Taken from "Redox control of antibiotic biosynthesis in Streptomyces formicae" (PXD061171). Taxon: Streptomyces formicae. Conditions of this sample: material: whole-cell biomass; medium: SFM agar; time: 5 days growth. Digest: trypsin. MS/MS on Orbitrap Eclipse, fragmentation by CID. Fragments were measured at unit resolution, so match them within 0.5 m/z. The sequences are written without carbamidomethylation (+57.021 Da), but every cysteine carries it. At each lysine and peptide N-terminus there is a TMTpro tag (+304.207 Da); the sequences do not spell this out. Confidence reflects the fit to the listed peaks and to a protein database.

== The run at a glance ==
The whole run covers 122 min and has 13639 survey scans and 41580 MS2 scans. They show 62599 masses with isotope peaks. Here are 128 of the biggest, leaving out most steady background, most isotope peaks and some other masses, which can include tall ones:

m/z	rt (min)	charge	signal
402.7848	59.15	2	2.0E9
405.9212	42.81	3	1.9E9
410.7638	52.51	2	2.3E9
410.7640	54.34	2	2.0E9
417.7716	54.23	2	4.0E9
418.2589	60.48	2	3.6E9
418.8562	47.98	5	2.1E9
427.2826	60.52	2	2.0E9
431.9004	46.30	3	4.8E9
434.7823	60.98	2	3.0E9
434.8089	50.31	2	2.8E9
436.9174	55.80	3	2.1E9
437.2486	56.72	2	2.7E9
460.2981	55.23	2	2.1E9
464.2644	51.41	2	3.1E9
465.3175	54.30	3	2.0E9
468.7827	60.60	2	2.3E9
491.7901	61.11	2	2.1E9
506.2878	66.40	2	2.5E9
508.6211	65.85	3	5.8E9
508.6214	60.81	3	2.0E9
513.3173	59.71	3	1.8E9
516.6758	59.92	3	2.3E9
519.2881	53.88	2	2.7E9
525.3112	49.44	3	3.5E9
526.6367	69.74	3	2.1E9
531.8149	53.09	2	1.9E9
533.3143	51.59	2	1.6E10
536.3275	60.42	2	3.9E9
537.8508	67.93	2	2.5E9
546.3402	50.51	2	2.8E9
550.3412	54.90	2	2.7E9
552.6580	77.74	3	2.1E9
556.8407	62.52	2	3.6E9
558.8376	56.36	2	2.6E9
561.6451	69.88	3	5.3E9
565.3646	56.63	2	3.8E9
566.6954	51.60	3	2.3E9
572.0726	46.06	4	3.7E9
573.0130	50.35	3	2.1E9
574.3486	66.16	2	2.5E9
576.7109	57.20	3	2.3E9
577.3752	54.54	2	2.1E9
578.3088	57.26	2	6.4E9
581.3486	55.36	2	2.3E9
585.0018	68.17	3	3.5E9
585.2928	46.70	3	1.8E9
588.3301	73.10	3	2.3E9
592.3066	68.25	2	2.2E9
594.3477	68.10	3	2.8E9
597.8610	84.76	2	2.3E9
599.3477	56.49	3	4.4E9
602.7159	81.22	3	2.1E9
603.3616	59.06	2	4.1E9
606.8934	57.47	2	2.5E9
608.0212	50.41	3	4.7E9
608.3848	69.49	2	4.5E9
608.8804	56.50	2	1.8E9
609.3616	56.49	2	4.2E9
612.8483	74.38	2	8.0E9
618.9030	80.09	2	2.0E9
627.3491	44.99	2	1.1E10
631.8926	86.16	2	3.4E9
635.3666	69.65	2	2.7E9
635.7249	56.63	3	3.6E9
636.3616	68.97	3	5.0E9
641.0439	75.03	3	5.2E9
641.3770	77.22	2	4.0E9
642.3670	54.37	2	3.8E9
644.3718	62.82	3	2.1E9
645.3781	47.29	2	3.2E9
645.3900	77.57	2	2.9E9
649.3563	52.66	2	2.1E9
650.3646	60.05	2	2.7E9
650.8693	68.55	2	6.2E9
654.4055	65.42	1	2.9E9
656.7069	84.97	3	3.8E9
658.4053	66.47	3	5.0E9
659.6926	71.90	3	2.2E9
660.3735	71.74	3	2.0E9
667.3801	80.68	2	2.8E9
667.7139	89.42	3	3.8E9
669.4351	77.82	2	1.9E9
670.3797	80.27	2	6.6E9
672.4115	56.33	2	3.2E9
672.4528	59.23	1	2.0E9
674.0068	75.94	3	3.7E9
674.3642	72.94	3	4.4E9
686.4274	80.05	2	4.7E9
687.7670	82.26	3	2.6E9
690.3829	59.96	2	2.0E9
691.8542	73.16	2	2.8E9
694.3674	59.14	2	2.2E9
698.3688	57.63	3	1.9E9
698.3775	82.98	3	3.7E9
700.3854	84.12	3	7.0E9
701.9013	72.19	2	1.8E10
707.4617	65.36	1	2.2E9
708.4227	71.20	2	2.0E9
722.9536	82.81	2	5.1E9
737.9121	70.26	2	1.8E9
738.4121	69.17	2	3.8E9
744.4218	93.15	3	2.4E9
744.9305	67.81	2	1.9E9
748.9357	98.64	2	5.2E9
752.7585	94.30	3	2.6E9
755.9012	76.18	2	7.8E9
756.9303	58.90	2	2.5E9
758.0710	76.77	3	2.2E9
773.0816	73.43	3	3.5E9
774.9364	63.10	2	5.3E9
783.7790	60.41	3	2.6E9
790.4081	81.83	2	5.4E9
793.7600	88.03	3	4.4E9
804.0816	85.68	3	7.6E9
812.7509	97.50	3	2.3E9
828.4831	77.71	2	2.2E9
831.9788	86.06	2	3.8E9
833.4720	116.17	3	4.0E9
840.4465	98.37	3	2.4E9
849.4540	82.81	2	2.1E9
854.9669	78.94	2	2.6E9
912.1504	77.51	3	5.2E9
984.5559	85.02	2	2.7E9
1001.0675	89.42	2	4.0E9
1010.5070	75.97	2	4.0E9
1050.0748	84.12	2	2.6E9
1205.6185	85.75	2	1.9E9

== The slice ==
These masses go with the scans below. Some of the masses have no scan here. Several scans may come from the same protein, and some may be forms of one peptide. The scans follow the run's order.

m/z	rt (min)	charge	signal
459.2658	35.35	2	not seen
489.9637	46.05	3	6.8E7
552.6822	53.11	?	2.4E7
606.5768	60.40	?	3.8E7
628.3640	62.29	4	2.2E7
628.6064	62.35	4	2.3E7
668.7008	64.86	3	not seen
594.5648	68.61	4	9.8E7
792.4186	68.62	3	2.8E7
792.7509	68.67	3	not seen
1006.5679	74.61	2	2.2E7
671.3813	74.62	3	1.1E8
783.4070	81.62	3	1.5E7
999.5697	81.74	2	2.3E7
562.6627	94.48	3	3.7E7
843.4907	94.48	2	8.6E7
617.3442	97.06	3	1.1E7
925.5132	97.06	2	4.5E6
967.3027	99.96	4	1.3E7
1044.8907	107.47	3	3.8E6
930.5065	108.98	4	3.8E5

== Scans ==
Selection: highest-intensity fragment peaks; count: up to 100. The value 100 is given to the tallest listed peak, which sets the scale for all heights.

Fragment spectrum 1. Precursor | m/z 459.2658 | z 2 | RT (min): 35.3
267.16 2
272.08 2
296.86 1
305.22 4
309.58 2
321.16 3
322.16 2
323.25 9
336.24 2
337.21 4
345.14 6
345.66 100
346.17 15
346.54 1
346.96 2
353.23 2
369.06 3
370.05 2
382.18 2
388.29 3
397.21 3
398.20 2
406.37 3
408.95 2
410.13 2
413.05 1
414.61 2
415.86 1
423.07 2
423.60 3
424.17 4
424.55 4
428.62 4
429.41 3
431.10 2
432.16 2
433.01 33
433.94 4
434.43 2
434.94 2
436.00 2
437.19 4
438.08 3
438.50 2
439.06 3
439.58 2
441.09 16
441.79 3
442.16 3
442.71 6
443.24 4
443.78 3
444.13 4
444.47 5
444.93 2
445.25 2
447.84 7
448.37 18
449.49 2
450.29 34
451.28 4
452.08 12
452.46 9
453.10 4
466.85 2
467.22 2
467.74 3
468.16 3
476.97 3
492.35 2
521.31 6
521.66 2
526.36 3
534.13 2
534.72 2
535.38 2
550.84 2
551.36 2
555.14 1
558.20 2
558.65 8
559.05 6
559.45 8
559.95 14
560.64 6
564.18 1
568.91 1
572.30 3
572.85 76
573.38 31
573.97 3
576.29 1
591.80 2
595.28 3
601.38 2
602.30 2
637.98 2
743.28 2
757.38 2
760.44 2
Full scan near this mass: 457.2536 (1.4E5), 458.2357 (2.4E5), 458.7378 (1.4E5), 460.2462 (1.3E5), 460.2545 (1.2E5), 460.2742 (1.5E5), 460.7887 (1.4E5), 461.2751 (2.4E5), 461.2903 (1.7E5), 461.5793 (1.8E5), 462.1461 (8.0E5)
Fragment matches: no assignments
Sequences that fit: none found

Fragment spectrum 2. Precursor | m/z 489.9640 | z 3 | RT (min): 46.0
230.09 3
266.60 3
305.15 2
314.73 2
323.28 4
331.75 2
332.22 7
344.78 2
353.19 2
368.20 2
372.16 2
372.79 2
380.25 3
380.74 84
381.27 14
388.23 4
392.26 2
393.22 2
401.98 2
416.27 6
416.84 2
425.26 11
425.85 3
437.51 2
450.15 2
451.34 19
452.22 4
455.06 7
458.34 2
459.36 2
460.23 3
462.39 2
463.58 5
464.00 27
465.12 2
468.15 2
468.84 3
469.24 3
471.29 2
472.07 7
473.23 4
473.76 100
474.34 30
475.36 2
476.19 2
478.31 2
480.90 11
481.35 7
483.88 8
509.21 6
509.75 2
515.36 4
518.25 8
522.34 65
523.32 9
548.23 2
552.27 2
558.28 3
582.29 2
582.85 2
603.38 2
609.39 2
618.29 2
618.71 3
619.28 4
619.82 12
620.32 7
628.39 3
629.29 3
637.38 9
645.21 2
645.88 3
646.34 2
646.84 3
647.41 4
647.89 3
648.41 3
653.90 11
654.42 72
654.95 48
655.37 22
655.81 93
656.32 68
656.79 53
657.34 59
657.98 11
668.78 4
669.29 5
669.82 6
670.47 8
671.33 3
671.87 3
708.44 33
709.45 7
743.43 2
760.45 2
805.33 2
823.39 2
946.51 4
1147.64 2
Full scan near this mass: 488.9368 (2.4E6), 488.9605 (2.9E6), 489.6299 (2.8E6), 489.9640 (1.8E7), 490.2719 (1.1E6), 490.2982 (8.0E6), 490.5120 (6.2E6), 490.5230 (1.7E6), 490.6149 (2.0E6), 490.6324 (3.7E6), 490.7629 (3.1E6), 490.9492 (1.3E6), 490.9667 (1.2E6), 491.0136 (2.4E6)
Fragment matches:
m/z 451.34: y1 +K
m/z 522.34: y2 +A
m/z 637.38: y3 +D
m/z 708.44: y4 +A
m/z 823.39: y5 +D
m/z 468.84: y6(2+) +L
m/z 760.45: b4
m/z 380.74: b4(2+)
m/z 416.27: b5(2+) +A
m/z 946.51: b6 +D
m/z 473.76: b6(2+)
m/z 515.36: b2-NH3
m/z 628.39: b3-NH3
m/z 452.22: y1 isotope
m/z 523.32: y2 isotope
m/z 709.45: y4 isotope
Sequences that fit:
1. ARLDADAK (99%)
Protein: NADH-quinone oxidoreductase subunit E (KY5_4711, A0A291QDF1)

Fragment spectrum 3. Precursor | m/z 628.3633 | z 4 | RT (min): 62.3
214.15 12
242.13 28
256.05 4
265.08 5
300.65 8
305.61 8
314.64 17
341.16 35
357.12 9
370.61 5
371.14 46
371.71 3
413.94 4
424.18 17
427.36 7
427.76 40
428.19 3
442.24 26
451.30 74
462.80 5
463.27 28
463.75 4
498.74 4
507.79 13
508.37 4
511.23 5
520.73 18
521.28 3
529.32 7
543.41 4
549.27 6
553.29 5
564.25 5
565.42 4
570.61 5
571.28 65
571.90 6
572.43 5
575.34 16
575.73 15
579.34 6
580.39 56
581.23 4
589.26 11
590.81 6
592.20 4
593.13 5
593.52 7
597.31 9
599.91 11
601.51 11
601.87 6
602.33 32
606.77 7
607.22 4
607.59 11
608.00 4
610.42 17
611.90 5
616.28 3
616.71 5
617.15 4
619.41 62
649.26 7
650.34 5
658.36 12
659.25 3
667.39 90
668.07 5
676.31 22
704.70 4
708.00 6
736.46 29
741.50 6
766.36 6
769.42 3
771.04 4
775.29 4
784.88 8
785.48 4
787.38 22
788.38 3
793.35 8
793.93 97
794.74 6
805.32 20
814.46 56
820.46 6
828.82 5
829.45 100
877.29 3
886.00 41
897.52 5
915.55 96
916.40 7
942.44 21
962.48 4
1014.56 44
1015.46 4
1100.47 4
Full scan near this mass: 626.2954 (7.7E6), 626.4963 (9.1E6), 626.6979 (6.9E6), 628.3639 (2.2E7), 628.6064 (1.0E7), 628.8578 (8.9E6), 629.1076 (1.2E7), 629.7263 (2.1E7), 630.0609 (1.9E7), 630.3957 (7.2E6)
Fragment matches:
m/z 451.30: y1 +K
m/z 580.39: y2 +E
m/z 962.48: y6
m/z 599.91: y8(2+) +VH
m/z 708.00: y10(2+) +DT
m/z 736.46: y11(2+) +G
m/z 942.44: y15(2+)
m/z 442.24: b1 +H
m/z 529.32: b2 +S
m/z 314.64: b3(2+) +V
m/z 741.50: b4 +I
m/z 371.14: b4(2+)
m/z 427.76: b5(2+) +L
m/z 463.27: b6(2+) +A
m/z 520.73: b7(2+) +N
m/z 610.42: b3-H2O
m/z 597.31: b9-H2O(2+)
m/z 814.46: b13-H2O(2+)
m/z 581.23: y2 isotope
Sequences that fit:
1. HSVILANGDTVHPVSVEK (98%)
Protein: Putative nucleotide sugar-1-phosphate transferase (KY5_7127, A0A291QL22)

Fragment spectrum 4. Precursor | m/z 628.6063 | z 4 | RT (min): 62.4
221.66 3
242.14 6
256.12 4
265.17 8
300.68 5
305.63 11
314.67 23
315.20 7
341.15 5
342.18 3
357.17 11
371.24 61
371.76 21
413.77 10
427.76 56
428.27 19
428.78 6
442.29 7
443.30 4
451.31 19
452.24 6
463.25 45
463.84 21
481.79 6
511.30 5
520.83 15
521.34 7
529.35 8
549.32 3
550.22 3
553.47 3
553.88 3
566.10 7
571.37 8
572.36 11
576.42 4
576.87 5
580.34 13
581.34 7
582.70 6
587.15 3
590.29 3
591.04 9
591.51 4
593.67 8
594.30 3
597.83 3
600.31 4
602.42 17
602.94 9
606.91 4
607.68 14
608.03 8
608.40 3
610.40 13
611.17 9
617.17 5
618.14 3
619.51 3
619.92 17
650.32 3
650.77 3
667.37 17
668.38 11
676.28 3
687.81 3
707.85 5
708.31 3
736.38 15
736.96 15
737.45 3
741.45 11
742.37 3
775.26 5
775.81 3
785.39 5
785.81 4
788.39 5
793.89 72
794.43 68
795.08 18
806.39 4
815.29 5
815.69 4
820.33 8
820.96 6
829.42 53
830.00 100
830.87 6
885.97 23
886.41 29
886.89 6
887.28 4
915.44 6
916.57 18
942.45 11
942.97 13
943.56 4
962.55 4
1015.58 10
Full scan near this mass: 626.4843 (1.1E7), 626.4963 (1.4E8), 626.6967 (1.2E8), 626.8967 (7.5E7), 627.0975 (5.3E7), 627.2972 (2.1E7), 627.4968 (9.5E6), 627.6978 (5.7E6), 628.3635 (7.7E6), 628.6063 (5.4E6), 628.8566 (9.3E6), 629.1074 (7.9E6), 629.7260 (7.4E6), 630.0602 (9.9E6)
Relative to scan 3, this peptide measures about 0.97 Da heavier. The peaks in common include scan 3's b4(2+), b5(2+), b6(2+), b7(2+), y1, y2, y6 and y11(2+).
Fragment matches:
m/z 451.31: y1 +K
m/z 580.34: y2 +E
m/z 962.55: y6
m/z 736.38: y11(2+)
m/z 793.89: y12(2+) +N[Deamidated]
m/z 829.42: y13(2+) +A
m/z 886.41: y14(2+) +L
m/z 942.97: y15(2+) +I
m/z 442.29: b1 +H
m/z 529.35: b2 +S
m/z 265.17: b2(2+)
m/z 314.67: b3(2+) +V
m/z 741.45: b4 +I
m/z 371.24: b4(2+)
m/z 427.76: b5(2+) +L
m/z 463.25: b6(2+) +A
m/z 520.83: b7(2+) +N[Deamidated]
m/z 610.40: b3-H2O
m/z 452.24: y1 isotope
m/z 742.37: b4 isotope
Sequences that fit:
1. HSVILAN[Deamidated]GDTVHPVSVEK (98%)
Protein: Putative nucleotide sugar-1-phosphate transferase (KY5_7127, A0A291QL22)

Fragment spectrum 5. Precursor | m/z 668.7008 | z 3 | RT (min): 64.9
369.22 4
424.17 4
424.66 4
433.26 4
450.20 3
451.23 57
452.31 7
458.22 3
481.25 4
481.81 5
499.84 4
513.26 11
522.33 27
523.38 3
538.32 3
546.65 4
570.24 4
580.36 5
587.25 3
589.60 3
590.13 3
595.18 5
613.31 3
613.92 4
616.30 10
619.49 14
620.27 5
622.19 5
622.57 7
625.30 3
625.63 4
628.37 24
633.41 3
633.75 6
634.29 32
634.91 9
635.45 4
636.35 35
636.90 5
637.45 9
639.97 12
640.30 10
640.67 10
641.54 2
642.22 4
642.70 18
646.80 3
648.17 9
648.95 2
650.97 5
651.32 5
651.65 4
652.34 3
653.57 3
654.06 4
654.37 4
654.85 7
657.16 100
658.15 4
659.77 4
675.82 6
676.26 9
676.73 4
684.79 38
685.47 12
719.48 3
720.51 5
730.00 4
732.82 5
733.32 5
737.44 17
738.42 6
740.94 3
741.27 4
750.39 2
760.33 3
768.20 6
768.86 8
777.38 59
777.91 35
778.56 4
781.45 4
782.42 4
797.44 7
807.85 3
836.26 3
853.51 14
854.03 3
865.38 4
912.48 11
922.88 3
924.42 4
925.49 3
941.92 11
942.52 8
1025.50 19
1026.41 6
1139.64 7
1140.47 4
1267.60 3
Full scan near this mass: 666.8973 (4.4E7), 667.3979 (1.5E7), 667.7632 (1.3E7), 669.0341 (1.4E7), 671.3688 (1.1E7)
Fragment matches:
m/z 451.23: y1 +K
m/z 522.33: y2 +A
m/z 636.35: y3 +N
m/z 737.44: y4 +T
m/z 797.44: b4
m/z 912.48: b5 +D
m/z 1025.50: b6 +L
m/z 513.26: b6(2+)
m/z 1139.64: b7 +N
m/z 1267.60: b8 +Q
m/z 634.29: b8(2+)
m/z 684.79: b9(2+) +T
m/z 777.38: b11(2+) +NA
m/z 452.31: y1 isotope
m/z 523.38: y2 isotope
m/z 738.42: y4 isotope
m/z 1026.41: b6 isotope
m/z 1140.47: b7 isotope
Sequences that fit:
1. SYEIDLNQTNAK (99%)
Protein: Histone protein Lsr2 (KY5_3897, A0A291QBT4)

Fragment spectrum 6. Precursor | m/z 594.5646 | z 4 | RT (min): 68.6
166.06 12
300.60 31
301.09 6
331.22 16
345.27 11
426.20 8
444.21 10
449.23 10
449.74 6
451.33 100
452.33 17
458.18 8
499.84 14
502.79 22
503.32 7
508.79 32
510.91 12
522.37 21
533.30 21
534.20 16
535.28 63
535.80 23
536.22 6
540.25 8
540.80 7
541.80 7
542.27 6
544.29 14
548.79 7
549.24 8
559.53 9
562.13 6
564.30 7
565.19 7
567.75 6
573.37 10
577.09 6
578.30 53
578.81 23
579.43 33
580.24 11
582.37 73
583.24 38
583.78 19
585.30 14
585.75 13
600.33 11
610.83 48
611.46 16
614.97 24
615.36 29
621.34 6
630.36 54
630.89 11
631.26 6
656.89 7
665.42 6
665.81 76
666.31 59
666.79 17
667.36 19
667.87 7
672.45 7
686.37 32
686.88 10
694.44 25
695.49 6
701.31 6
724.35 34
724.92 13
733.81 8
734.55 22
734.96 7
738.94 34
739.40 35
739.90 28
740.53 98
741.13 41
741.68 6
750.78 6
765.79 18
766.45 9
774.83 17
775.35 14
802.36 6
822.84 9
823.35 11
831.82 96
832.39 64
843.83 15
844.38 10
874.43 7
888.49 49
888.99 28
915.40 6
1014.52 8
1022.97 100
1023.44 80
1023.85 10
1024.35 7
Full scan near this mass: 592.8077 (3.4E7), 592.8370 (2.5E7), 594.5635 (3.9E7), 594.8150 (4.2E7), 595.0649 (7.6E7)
Fragment matches:
m/z 331.22: y2 +RR
m/z 503.32: y4 +GD
m/z 600.33: y5 +P
m/z 578.30: y10(2+)
m/z 686.37: y12(2+) +TD
m/z 458.18: y12(3+)
m/z 750.78: y13(2+) +E
m/z 843.83: y14(2+) +W
m/z 533.30: b2 +LD
m/z 345.27: b3(2+) +R
m/z 502.79: b5(2+) +WE
m/z 610.83: b7(2+) +TD
m/z 724.35: b9(2+) +LN
m/z 774.83: b10(2+) +T
m/z 831.82: b11(2+) +N
m/z 888.49: b12(2+) +I
m/z 1022.97: b15(2+) +PGD
m/z 672.45: b3-NH3
Sequences that fit:
1. LDRWETDLNTNIPGDRR (99%)
Protein: Beta-lactamase (KY5_5681c, A0A291QG68)

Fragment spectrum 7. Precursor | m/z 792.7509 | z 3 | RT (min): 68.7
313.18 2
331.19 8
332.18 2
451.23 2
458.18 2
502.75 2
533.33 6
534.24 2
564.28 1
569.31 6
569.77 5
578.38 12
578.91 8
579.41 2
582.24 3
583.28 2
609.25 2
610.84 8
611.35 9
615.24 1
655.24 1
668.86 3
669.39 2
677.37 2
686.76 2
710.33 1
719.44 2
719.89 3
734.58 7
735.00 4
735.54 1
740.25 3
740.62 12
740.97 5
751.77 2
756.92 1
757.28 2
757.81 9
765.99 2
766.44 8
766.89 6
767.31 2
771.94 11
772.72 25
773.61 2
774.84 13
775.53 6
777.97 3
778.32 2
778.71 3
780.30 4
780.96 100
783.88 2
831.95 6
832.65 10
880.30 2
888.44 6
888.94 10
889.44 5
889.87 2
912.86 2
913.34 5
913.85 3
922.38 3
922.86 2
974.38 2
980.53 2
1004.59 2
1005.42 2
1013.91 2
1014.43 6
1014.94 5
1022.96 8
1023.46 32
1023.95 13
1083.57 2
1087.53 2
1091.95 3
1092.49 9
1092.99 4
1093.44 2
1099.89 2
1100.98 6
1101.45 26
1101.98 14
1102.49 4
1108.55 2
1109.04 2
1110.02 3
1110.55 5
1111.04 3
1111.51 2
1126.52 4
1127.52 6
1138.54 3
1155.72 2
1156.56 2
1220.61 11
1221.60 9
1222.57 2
Fragment matches:
m/z 331.19: y2 +RR
m/z 578.38: y10(2+)
m/z 533.33: b2 +LD
m/z 1220.61: b7
m/z 610.84: b7(2+)
m/z 774.84: b10(2+) +LNT
m/z 831.95: b11(2+) +N
m/z 888.94: b12(2+) +I
m/z 1023.46: b15(2+) +PGD
m/z 1101.45: b16(2+) +R
m/z 1092.49: b16-H2O(2+) or b16-NH3(2+)
m/z 534.24: b2 isotope
m/z 1221.60: b7 isotope
Sequences that fit:
1. LDRWETDLNTNIPGDRR isolated at M+1 (99%)
Protein: Beta-lactamase (KY5_5681c, A0A291QG68)

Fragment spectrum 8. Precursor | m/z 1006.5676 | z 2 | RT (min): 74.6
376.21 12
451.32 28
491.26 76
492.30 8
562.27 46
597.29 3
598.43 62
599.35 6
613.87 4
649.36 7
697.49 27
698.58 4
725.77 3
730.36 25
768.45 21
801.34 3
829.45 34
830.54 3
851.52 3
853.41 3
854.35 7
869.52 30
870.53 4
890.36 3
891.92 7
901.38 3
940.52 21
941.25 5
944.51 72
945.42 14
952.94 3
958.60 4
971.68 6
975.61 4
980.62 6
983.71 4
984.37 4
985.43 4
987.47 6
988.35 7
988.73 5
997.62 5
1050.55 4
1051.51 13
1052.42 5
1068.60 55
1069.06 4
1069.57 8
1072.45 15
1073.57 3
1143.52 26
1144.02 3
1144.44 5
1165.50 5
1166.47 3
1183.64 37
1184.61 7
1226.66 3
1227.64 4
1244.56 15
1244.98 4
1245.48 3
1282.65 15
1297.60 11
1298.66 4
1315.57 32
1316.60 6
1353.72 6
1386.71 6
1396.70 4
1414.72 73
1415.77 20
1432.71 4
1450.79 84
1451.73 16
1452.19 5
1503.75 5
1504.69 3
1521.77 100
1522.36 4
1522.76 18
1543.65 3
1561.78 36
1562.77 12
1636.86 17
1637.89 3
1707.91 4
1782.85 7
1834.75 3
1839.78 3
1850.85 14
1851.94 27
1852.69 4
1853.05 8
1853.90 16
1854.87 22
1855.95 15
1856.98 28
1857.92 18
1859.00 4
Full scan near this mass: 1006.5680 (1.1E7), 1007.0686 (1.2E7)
Fragment matches:
m/z 451.32: y1 +K
m/z 598.43: y2 +F
m/z 697.49: y3 +V
m/z 768.45: y4 +A
m/z 869.52: y5 +T
m/z 940.52: y6 +A
m/z 1068.60: y7 +Q
m/z 1183.64: y8 +D
m/z 1282.65: y9 +V
m/z 1353.72: y10 +A
m/z 1450.79: y11 +P
m/z 1521.77: y12 +A
m/z 1636.86: y13 +D
m/z 376.21: b1 +A
m/z 491.26: b2 +D
m/z 562.27: b3 +A
m/z 730.36: b5 +PA
m/z 829.45: b6 +V
m/z 944.51: b7 +D
m/z 1072.45: b8 +Q
m/z 1143.52: b9 +A
m/z 1244.56: b10 +T
m/z 1315.57: b11 +A
m/z 1414.72: b12 +V
m/z 1561.78: b13 +F
m/z 851.52: y5-H2O
m/z 1050.55: y7-H2O
m/z 1051.51: y7-NH3
m/z 1432.71: y11-H2O
m/z 1503.75: y12-H2O
m/z 1226.66: b10-H2O
m/z 1227.64: b10-NH3
m/z 1297.60: b11-H2O
m/z 1396.70: b12-H2O
m/z 1386.71: a12
m/z 997.62: precursor-H2O(2+)
m/z 492.30: b2 isotope
m/z 599.35: y2 isotope
m/z 698.58: y3 isotope
m/z 830.54: b6 isotope
m/z 870.53: y5 isotope
m/z 945.42: b7 isotope
m/z 1052.42: y7-NH3 isotope
m/z 1073.57: b8 isotope
m/z 1184.61: y8 isotope
m/z 1316.60: b11 isotope
m/z 1415.77: b12 isotope
m/z 1451.73: y11 isotope
m/z 1504.69: y12-H2O isotope
m/z 1562.77: b13 isotope
m/z 1637.89: y13 isotope
Sequences that fit:
1. ADAPAVDQATAVFK (99%)
Protein: serine-type D-Ala-D-Ala carboxypeptidase (KY5_3489c, A0A291QAI1)

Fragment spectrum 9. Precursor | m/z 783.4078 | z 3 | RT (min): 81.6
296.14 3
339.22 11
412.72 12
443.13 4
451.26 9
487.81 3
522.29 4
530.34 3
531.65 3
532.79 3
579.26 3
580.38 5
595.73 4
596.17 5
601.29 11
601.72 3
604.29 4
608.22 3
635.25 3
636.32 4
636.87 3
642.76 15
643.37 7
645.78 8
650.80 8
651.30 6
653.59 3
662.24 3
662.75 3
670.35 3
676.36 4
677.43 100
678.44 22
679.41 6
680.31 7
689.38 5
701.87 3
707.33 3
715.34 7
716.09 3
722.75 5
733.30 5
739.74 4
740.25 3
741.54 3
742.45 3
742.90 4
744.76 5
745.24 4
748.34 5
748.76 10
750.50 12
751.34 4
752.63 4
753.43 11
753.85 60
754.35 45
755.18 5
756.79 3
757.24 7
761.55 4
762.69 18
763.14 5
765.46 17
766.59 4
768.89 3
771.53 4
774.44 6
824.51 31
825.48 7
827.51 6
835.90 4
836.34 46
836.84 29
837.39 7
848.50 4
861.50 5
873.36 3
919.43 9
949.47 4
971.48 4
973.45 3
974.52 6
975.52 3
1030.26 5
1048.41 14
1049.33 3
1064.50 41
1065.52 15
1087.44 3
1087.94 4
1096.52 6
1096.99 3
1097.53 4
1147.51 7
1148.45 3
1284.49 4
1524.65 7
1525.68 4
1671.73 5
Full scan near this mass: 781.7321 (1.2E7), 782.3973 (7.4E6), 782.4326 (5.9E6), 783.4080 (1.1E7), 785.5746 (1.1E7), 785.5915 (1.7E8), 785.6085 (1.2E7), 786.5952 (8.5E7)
Fragment matches:
m/z 451.26: y1 +K
m/z 580.38: y2 +E
m/z 677.43: y3 +P
m/z 339.22: y3(2+)
m/z 824.51: y4 +F
m/z 412.72: y4(2+)
m/z 971.48: y5 +F
m/z 642.76: y8(2+) +PES
m/z 848.50: b5
m/z 1064.50: b7 +TD
m/z 532.79: b7(2+)
m/z 645.78: b9(2+) +PE
m/z 689.38: b10(2+) +S
m/z 1524.65: b11 +F
m/z 762.69: b11(2+)
m/z 1671.73: b12 +F
m/z 836.34: b12(2+)
m/z 753.85: b11-H2O(2+)
m/z 678.44: y3 isotope
m/z 825.48: y4 isotope
m/z 1065.52: b7 isotope
m/z 1525.68: b11 isotope
Sequences that fit:
1. ALCAQTDPESFFPEK (99%)
Protein: Transcriptional regulator WhiB (whiB, A0ABY3WVM3)

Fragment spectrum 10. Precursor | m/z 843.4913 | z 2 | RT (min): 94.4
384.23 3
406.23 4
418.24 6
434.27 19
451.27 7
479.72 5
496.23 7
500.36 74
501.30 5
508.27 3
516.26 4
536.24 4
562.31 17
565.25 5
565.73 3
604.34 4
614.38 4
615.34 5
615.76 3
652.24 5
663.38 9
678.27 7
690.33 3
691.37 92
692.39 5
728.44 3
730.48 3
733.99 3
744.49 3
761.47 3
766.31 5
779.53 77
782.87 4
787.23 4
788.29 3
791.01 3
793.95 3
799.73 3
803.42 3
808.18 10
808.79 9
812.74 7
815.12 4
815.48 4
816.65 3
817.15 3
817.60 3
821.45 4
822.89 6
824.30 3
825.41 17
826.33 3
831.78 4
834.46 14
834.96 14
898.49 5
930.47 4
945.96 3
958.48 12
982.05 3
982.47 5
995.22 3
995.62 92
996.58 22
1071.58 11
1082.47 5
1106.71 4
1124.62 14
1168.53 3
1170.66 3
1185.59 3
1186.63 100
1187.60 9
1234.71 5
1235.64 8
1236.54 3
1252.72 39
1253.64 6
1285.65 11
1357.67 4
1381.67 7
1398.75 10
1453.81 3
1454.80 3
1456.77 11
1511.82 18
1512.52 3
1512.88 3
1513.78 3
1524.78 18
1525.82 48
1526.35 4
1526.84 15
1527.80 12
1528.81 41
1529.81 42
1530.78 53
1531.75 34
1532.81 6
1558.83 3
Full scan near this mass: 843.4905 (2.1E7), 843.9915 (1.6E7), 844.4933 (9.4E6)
Fragment matches:
m/z 500.36: y4
m/z 615.34: y5 +D
m/z 728.44: y6 +L
m/z 898.49: y8 +GL
m/z 995.62: y9 +P
m/z 1124.62: y10 +E
m/z 1252.72: y11 +Q
m/z 434.27: b1 +E
m/z 562.31: b2 +Q
m/z 691.37: b3 +E
m/z 958.48: b6 +PGL
m/z 1071.58: b7 +L
m/z 1186.63: b8 +D
m/z 1285.65: b9 +V
m/z 1398.75: b10 +L
m/z 1511.82: b11 +I
m/z 384.23: y3-NH3
m/z 1106.71: y10-H2O
m/z 1234.71: y11-H2O
m/z 1235.64: y11-NH3
m/z 1168.53: b8-H2O
m/z 1381.67: b10-NH3
m/z 406.23: a1
m/z 663.38: a3
m/z 930.47: a6
m/z 834.46: precursor-H2O(2+)
m/z 501.30: y4 isotope
m/z 692.39: b3 isotope
m/z 996.58: y9 isotope
m/z 1187.60: b8 isotope
m/z 1236.54: y11-NH3 isotope
m/z 1253.64: y11 isotope
Sequences that fit:
1. EQEPGLLDVLIR (99%)
Protein: Beta-lactamase (KY5_5681c, A0A291QG68)

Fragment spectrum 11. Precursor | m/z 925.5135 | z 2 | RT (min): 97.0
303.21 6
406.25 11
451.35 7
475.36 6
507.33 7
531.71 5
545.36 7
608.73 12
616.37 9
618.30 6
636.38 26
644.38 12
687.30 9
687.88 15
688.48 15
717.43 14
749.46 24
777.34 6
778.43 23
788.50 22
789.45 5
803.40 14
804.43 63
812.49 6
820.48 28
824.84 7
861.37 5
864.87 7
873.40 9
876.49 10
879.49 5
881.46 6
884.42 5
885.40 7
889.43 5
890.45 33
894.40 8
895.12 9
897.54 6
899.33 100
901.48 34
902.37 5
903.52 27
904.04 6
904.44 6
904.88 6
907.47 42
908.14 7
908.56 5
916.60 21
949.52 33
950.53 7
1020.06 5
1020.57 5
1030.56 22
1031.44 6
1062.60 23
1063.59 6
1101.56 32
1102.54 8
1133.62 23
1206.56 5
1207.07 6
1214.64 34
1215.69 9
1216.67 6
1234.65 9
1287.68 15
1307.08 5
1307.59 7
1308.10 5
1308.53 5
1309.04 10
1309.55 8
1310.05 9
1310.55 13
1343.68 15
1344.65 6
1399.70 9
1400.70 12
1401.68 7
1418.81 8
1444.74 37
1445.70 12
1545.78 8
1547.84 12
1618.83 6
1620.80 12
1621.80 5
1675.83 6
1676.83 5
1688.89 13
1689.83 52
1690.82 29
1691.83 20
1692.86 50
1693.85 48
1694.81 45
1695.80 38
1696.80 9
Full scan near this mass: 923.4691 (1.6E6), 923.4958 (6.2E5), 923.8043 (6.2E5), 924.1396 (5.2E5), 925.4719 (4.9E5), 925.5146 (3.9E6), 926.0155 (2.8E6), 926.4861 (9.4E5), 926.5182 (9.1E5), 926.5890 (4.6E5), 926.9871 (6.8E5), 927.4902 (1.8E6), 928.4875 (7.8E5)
Fragment matches:
m/z 303.21: y3 +AGR
m/z 545.36: y5 +LE
m/z 616.37: y6 +A
m/z 717.43: y7 +T
m/z 788.50: y8 +A
m/z 901.48: y9 +L
m/z 451.35: y9(2+)
m/z 1030.56: y10 +E
m/z 1101.56: y11 +A
m/z 1214.64: y12 +L
m/z 1343.68: y13 +E
m/z 1444.74: y14 +T
m/z 406.25: b1 +T
m/z 507.33: b2 +T
m/z 636.38: b3 +E
m/z 749.46: b4 +L
m/z 820.48: b5 +A
m/z 949.52: b6 +E
m/z 1062.60: b7 +L
m/z 1133.62: b8 +A
m/z 1234.65: b9 +T
m/z 1418.81: b11 +AL
m/z 1547.84: b12 +E
m/z 1618.83: b13 +A
m/z 1675.83: b14 +G
m/z 884.42: y9-NH3
m/z 618.30: b3-H2O
m/z 1287.68: b10-H2O
m/z 1400.70: b11-H2O
m/z 916.60: precursor-H2O(2+)
m/z 789.45: y8 isotope
m/z 902.37: y9 isotope
m/z 950.53: b6 isotope
m/z 1031.44: y10 isotope
m/z 1063.59: b7 isotope
m/z 1102.54: y11 isotope
m/z 1215.69: y12 isotope
m/z 1344.65: y13 isotope
m/z 1401.68: b11-H2O isotope
m/z 1445.70: y14 isotope
m/z 1676.83: b14 isotope
Sequences that fit:
1. TTELAELATALEAGR (99%)
Protein: ATPase (KY5_1286, A0A291Q4A4)

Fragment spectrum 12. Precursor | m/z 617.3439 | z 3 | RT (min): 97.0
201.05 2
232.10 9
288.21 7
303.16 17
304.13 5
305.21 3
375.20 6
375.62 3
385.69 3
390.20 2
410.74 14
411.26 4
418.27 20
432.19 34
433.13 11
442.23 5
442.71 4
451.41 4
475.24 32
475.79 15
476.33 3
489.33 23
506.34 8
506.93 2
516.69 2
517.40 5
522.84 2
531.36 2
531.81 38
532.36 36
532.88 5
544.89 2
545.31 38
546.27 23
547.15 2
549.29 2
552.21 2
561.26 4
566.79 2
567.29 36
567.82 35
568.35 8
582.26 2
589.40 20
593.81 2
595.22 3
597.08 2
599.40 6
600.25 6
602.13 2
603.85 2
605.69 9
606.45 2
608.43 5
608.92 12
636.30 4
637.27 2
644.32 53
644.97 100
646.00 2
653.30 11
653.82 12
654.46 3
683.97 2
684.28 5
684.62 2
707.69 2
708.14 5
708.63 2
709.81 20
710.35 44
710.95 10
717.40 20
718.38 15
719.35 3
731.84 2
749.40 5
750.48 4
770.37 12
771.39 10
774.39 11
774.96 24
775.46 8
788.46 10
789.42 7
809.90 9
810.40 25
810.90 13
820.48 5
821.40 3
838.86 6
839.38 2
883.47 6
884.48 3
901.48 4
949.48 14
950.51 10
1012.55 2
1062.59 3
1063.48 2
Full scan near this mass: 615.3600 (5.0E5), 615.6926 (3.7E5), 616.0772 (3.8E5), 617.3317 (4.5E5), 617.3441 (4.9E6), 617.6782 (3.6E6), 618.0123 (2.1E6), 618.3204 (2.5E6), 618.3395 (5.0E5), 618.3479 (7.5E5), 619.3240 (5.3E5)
Same neutral mass as scan 11, in a different charge state and at about the same time. Recurring here: that scan's b6, b7, y3, y5, y7, y8, y9 and y9(2+).
Fragment matches:
m/z 232.10: y2 +GR
m/z 303.16: y3 +A
m/z 432.19: y4 +E
m/z 545.31: y5 +L
m/z 717.40: y7 +TA
m/z 788.46: y8 +A
m/z 901.48: y9 +L
m/z 451.41: y9(2+)
m/z 636.30: b3 +TTE
m/z 749.40: b4 +L
m/z 820.48: b5 +A
m/z 410.74: b5(2+)
m/z 949.48: b6 +E
m/z 475.24: b6(2+)
m/z 1062.59: b7 +L
m/z 531.81: b7(2+)
m/z 567.29: b8(2+) +A
m/z 653.82: b10(2+) +TA
m/z 710.35: b11(2+) +L
m/z 774.39: b12(2+) +E
m/z 810.40: b13(2+) +A
m/z 770.37: y8-H2O
m/z 883.47: y9-H2O
m/z 489.33: b2-H2O
m/z 608.92: b9-H2O(2+)
m/z 644.32: b10-H2O(2+)
m/z 433.13: y4 isotope
m/z 637.27: b3 isotope
m/z 821.40: b5 isotope
m/z 950.51: b6 isotope
m/z 1063.48: b7 isotope
Sequences that fit:
1. TTELAELATALEAGR (99%)
Protein: ATPase (KY5_1286, A0A291Q4A4)

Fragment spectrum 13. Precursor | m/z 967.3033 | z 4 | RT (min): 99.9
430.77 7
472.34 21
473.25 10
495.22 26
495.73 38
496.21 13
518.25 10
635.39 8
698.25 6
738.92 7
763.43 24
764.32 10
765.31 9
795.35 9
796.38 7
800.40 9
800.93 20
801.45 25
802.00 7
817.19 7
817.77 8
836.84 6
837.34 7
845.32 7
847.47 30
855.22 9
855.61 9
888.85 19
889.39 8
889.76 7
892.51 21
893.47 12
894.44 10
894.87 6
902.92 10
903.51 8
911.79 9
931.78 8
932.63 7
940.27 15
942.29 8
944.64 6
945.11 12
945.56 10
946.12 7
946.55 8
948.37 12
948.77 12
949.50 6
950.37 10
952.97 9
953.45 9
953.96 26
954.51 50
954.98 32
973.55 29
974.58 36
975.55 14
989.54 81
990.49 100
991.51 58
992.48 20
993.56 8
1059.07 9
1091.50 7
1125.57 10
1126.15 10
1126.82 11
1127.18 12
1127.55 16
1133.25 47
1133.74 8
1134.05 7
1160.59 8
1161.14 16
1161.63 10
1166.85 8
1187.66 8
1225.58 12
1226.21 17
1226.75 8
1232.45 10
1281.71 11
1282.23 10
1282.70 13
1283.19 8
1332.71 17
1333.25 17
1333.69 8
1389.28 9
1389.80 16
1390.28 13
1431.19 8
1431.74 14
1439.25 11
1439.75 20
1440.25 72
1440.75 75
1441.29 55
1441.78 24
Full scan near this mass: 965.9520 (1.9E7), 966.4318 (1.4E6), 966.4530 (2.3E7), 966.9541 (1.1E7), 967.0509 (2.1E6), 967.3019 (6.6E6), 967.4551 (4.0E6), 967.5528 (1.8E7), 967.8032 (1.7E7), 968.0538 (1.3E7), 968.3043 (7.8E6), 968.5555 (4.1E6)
Fragment matches:
m/z 472.34: y4
m/z 698.25: y6 +PE
m/z 795.35: y7 +P
m/z 892.51: y8 +P
m/z 989.54: y9 +P
m/z 495.73: y9(2+)
m/z 635.39: b3 +TTQ
m/z 763.43: b4 +Q
m/z 430.77: b5(2+) +P
m/z 973.55: b6 +L
m/z 954.51: b12(2+)
m/z 1389.28: b20(2+)
m/z 1439.25: b21(2+) +T
m/z 764.32: b4 isotope
m/z 893.47: y8 isotope
Sequences that fit:
1. TTQQPLPPKPPIDLLAELTNTPPPPETPVR (90%)
Protein: serine-type D-Ala-D-Ala carboxypeptidase (KY5_3489c, A0A291QAI1)

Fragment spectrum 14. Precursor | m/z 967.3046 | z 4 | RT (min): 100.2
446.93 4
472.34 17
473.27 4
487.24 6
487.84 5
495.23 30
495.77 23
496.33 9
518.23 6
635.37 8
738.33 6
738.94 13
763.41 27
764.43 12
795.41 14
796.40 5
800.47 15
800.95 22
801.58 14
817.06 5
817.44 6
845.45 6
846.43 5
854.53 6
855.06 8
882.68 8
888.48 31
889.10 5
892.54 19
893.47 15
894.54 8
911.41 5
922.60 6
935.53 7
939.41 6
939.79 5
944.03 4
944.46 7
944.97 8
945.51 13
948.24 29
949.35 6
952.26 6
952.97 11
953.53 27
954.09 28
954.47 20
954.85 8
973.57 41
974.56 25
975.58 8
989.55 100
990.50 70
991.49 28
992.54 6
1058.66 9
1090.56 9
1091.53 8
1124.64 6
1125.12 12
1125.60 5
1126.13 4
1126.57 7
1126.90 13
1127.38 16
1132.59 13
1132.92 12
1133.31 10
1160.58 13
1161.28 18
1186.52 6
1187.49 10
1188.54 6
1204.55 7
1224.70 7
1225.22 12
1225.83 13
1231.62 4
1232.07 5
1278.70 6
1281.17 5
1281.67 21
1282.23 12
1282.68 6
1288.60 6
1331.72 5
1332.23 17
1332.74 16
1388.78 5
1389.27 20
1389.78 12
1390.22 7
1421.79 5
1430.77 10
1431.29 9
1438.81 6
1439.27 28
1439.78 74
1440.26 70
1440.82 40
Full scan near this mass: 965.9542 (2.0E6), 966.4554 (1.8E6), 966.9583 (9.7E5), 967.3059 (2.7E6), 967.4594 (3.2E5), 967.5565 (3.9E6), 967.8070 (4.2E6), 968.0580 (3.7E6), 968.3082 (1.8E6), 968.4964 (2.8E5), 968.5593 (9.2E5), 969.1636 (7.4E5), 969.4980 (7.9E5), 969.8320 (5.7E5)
Same precursor as scan 13 and at about the same time. The peaks in common include that scan's b4, b6, b12(2+), b20(2+), y4, y7, y8 and y9.
Fragment matches:
m/z 472.34: y4
m/z 795.41: y7 +PPE
m/z 892.54: y8 +P
m/z 989.55: y9 +P
m/z 1090.56: y10 +T
m/z 1204.55: y11 +N
m/z 635.37: b3 +TTQ
m/z 763.41: b4 +Q
m/z 973.57: b6 +PL
m/z 800.47: b9(2+) +PPK
m/z 954.09: b12(2+) +PPI
m/z 1124.64: b15(2+) +DLL
m/z 1225.22: b17(2+) +AE
m/z 1281.17: b18(2+) +L
m/z 1331.72: b19(2+) +T
m/z 1389.27: b20(2+) +N
m/z 1439.78: b21(2+) +T
m/z 473.27: y4 isotope
m/z 764.43: b4 isotope
m/z 796.40: y7 isotope
m/z 974.56: b6 isotope
m/z 990.50: y9 isotope
m/z 1091.53: y10 isotope
Sequences that fit:
1. TTQQPLPPKPPIDLLAELTNTPPPPETPVR (99%)
Protein: serine-type D-Ala-D-Ala carboxypeptidase (KY5_3489c, A0A291QAI1)

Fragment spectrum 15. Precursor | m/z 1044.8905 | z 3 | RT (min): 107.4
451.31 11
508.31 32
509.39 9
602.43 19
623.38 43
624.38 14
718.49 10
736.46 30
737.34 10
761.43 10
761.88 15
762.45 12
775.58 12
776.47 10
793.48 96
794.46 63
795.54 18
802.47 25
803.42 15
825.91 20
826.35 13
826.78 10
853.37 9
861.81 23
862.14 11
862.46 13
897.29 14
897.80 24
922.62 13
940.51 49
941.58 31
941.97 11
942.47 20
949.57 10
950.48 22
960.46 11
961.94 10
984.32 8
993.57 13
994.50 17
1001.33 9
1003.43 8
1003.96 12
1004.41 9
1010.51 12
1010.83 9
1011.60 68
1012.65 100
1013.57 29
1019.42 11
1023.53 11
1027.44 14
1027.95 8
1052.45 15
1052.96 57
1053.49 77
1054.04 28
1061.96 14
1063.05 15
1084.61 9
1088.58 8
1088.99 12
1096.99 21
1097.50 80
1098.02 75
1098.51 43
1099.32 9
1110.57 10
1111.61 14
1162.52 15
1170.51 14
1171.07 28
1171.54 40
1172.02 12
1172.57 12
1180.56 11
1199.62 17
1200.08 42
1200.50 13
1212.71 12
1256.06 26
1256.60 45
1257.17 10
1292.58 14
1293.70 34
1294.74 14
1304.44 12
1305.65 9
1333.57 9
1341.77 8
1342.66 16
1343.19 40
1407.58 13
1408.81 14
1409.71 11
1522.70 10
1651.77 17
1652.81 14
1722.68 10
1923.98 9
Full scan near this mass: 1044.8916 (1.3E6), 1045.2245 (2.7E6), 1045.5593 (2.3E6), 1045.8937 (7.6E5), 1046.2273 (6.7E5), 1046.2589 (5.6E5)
Fragment matches:
m/z 451.31: y1 +K
m/z 508.31: y2 +G
m/z 623.38: y3 +D
m/z 736.46: y4 +L
m/z 793.48: y5 +G
m/z 940.51: y6 +F
m/z 1011.60: y7 +A
m/z 1110.57: y8 +V
m/z 602.43: b3 +VVV
m/z 802.47: b5 +TV
m/z 949.57: b6 +F
m/z 761.88: b12(2+)
m/z 897.29: b15(2+) +EAA
m/z 1097.50: b19(2+)
m/z 1171.07: b20(2+) +F
m/z 1341.77: b24(2+)
m/z 718.49: y4-H2O
m/z 993.57: y7-H2O
m/z 825.91: b13(2+) or y14-H2O(2+)
m/z 509.39: y2 isotope
m/z 624.38: y3 isotope
m/z 737.34: y4 isotope
m/z 794.46: y5 isotope
m/z 803.42: b5 isotope
m/z 941.58: y6 isotope
Sequences that fit:
1. VVVTVFDDIDGGEAAETVAFGLDGK (99%)
Protein: Histone protein Lsr2 (KY5_3897, A0A291QBT4)

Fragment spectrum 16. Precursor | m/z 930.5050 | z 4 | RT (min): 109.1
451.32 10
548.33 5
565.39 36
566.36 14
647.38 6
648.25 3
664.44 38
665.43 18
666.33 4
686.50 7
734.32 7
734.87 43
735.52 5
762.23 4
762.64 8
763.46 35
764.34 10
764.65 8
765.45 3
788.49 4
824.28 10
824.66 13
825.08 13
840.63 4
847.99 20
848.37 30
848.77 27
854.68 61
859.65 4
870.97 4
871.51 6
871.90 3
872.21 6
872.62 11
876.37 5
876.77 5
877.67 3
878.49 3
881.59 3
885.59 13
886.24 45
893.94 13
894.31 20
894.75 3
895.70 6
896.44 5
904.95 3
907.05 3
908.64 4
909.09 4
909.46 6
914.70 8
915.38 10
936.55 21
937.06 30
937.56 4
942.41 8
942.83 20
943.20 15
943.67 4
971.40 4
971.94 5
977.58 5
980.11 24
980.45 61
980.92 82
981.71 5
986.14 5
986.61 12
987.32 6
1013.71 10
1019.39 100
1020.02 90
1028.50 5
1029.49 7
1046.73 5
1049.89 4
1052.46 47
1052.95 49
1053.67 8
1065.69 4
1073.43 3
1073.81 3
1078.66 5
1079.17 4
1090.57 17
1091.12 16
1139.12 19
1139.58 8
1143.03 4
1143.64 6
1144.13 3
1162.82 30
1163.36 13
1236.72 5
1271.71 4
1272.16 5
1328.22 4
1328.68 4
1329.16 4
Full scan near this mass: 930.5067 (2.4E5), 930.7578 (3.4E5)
Fragment matches: no assignments
Sequences that fit: none found

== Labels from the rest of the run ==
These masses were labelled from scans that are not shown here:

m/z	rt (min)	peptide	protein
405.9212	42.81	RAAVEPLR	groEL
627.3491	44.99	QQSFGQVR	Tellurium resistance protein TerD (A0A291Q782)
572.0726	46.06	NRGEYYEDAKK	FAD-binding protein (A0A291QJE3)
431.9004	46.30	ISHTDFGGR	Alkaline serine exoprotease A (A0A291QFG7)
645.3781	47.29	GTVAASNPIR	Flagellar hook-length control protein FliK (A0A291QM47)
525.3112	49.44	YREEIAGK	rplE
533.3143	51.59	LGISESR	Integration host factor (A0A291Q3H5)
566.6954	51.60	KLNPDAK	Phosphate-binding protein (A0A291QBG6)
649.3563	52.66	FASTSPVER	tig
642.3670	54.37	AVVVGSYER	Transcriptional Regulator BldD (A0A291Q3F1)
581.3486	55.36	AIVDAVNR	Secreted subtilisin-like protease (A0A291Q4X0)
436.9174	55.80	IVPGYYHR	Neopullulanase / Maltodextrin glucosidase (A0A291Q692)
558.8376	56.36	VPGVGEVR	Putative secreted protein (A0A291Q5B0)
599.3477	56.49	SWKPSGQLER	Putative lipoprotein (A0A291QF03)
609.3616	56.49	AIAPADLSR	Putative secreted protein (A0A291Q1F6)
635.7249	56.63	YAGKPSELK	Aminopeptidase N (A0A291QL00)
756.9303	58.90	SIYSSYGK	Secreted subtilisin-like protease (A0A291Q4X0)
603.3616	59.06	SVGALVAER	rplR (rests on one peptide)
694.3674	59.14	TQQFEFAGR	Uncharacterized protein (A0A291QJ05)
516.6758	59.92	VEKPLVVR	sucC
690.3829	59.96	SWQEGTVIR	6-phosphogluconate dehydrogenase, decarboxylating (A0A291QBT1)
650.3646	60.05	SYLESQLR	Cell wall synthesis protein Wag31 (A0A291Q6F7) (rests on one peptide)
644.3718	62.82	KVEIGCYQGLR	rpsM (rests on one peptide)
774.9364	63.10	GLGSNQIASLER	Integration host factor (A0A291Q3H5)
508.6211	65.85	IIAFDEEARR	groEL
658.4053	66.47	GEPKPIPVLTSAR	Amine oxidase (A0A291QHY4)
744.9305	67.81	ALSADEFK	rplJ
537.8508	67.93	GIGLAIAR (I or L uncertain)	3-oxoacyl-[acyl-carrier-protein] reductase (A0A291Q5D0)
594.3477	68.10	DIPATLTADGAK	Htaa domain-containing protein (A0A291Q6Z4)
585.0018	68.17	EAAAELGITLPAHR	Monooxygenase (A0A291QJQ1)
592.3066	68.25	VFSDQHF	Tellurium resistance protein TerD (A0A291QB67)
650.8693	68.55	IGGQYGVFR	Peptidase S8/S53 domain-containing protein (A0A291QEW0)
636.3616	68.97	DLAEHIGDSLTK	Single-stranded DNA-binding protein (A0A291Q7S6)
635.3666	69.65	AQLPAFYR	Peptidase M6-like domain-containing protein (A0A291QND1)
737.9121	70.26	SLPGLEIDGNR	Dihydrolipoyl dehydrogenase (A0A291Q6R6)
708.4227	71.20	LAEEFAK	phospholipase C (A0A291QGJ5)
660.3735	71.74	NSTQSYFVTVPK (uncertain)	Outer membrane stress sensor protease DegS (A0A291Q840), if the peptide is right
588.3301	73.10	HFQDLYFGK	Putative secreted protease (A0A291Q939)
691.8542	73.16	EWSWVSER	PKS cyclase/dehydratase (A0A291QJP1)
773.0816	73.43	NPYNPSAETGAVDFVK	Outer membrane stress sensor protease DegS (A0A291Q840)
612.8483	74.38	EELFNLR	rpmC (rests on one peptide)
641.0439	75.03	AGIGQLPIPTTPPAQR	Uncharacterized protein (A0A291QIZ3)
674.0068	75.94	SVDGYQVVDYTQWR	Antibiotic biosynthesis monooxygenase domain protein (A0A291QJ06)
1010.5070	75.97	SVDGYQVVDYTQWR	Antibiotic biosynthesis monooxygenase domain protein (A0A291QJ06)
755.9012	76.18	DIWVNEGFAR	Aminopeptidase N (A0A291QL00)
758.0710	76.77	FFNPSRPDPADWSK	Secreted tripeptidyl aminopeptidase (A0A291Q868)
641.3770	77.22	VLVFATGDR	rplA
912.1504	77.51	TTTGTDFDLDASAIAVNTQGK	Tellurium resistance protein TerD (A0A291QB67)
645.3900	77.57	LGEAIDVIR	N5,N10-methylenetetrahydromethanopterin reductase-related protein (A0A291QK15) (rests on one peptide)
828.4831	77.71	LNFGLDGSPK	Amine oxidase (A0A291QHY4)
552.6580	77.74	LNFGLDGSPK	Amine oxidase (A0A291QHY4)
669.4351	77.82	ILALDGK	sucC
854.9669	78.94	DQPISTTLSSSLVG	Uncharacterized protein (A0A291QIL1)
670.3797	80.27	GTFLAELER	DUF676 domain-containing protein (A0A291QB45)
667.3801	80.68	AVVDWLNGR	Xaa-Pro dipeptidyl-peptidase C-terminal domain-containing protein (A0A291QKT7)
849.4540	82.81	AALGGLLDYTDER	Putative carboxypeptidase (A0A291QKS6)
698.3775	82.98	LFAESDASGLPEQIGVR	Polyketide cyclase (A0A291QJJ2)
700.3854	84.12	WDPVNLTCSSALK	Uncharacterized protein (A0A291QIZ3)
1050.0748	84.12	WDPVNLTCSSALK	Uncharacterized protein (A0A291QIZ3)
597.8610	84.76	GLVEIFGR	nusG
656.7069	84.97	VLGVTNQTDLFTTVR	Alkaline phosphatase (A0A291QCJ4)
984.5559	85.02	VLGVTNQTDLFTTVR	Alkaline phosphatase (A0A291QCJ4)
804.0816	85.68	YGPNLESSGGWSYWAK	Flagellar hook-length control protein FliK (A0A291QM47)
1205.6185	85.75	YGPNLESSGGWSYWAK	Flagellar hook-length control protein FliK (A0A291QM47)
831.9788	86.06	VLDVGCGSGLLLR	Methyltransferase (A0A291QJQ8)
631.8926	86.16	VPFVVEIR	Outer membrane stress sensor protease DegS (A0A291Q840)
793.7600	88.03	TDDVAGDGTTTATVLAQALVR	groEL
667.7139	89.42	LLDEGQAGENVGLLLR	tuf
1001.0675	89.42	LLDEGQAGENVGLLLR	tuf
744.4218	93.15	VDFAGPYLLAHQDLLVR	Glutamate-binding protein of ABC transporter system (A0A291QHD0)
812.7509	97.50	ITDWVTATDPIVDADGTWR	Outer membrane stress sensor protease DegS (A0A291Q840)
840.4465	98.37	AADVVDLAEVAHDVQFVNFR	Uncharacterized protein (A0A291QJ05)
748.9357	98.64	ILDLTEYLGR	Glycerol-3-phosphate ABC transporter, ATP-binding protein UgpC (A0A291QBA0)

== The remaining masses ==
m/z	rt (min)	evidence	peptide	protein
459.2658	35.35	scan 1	unknown	-
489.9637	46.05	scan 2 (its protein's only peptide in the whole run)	ARLDADAK	NADH-quinone oxidoreductase subunit E (A0A291QDF1) (rests on one peptide)
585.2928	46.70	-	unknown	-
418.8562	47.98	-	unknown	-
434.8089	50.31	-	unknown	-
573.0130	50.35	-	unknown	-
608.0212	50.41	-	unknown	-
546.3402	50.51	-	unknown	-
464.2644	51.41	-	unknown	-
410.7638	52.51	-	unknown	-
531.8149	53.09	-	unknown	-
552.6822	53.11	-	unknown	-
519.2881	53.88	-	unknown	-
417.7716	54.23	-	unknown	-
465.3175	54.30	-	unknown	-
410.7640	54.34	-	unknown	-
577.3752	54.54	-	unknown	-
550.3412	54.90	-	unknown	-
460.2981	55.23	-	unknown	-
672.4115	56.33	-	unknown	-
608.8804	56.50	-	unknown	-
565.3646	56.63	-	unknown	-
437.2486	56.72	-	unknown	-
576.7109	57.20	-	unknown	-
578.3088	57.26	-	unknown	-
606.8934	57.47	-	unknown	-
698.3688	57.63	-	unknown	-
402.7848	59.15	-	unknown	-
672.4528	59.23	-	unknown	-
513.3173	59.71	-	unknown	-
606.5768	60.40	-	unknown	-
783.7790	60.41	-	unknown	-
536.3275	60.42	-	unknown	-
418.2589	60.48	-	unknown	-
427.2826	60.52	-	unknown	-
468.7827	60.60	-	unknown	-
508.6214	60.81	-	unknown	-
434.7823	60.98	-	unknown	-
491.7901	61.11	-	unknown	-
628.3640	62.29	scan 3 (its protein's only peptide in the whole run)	HSVILANGDTVHPVSVEK	Putative nucleotide sugar-1-phosphate transferase (A0A291QL22) (rests on one peptide)
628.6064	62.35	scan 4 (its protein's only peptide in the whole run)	HSVILAN[Deamidated]GDTVHPVSVEK	Putative nucleotide sugar-1-phosphate transferase (A0A291QL22) (rests on one peptide)
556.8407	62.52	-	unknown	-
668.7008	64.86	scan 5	SYEIDLNQTNAK	Histone protein Lsr2 (A0A291QBT4)
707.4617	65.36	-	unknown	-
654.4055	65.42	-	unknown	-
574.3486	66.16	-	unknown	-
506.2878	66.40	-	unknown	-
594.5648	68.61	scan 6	LDRWETDLNTNIPGDRR	Beta-lactamase (A0A291QG68)
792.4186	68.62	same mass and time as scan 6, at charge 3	LDRWETDLNTNIPGDRR	Beta-lactamase (A0A291QG68)
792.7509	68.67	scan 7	LDRWETDLNTNIPGDRR isolated at M+1	Beta-lactamase (A0A291QG68)
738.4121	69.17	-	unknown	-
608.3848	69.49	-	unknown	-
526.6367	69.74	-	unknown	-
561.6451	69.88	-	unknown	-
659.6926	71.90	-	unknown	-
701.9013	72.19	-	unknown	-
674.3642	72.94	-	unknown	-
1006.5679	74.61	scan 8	ADAPAVDQATAVFK	serine-type D-Ala-D-Ala carboxypeptidase (A0A291QAI1)
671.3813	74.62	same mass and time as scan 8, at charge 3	ADAPAVDQATAVFK	serine-type D-Ala-D-Ala carboxypeptidase (A0A291QAI1)
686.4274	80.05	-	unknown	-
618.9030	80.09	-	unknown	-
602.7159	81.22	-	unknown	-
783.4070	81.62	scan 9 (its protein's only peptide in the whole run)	ALCAQTDPESFFPEK	whiB (rests on one peptide)
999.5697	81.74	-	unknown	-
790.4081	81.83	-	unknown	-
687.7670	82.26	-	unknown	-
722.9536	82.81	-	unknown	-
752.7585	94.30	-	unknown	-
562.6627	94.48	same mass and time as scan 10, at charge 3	EQEPGLLDVLIR	Beta-lactamase (A0A291QG68)
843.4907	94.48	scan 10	EQEPGLLDVLIR	Beta-lactamase (A0A291QG68)
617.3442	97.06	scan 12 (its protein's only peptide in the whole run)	TTELAELATALEAGR	ATPase (A0A291Q4A4) (rests on one peptide)
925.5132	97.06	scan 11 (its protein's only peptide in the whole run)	TTELAELATALEAGR	ATPase (A0A291Q4A4) (rests on one peptide)
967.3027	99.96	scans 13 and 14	TTQQPLPPKPPIDLLAELTNTPPPPETPVR	serine-type D-Ala-D-Ala carboxypeptidase (A0A291QAI1)
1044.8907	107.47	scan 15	VVVTVFDDIDGGEAAETVAFGLDGK	Histone protein Lsr2 (A0A291QBT4)
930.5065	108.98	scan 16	unknown	-
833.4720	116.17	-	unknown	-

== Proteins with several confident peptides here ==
- Scans 5 and 15: 2 peptides of Histone protein Lsr2 (KY5_3897, A0A291QBT4). These scans cover residues 5-41 of its 105 residues.
- Scans 6, 7 and 10: 2 peptides of Beta-lactamase (KY5_5681c, A0A291QG68). These scans cover residues 98-109 and 175-191 of its 302 residues.
- Scans 8, 13 and 14: 2 peptides of serine-type D-Ala-D-Ala carboxypeptidase (KY5_3489c, A0A291QAI1). These scans cover residues 423-436 and 551-580 of its 989 residues.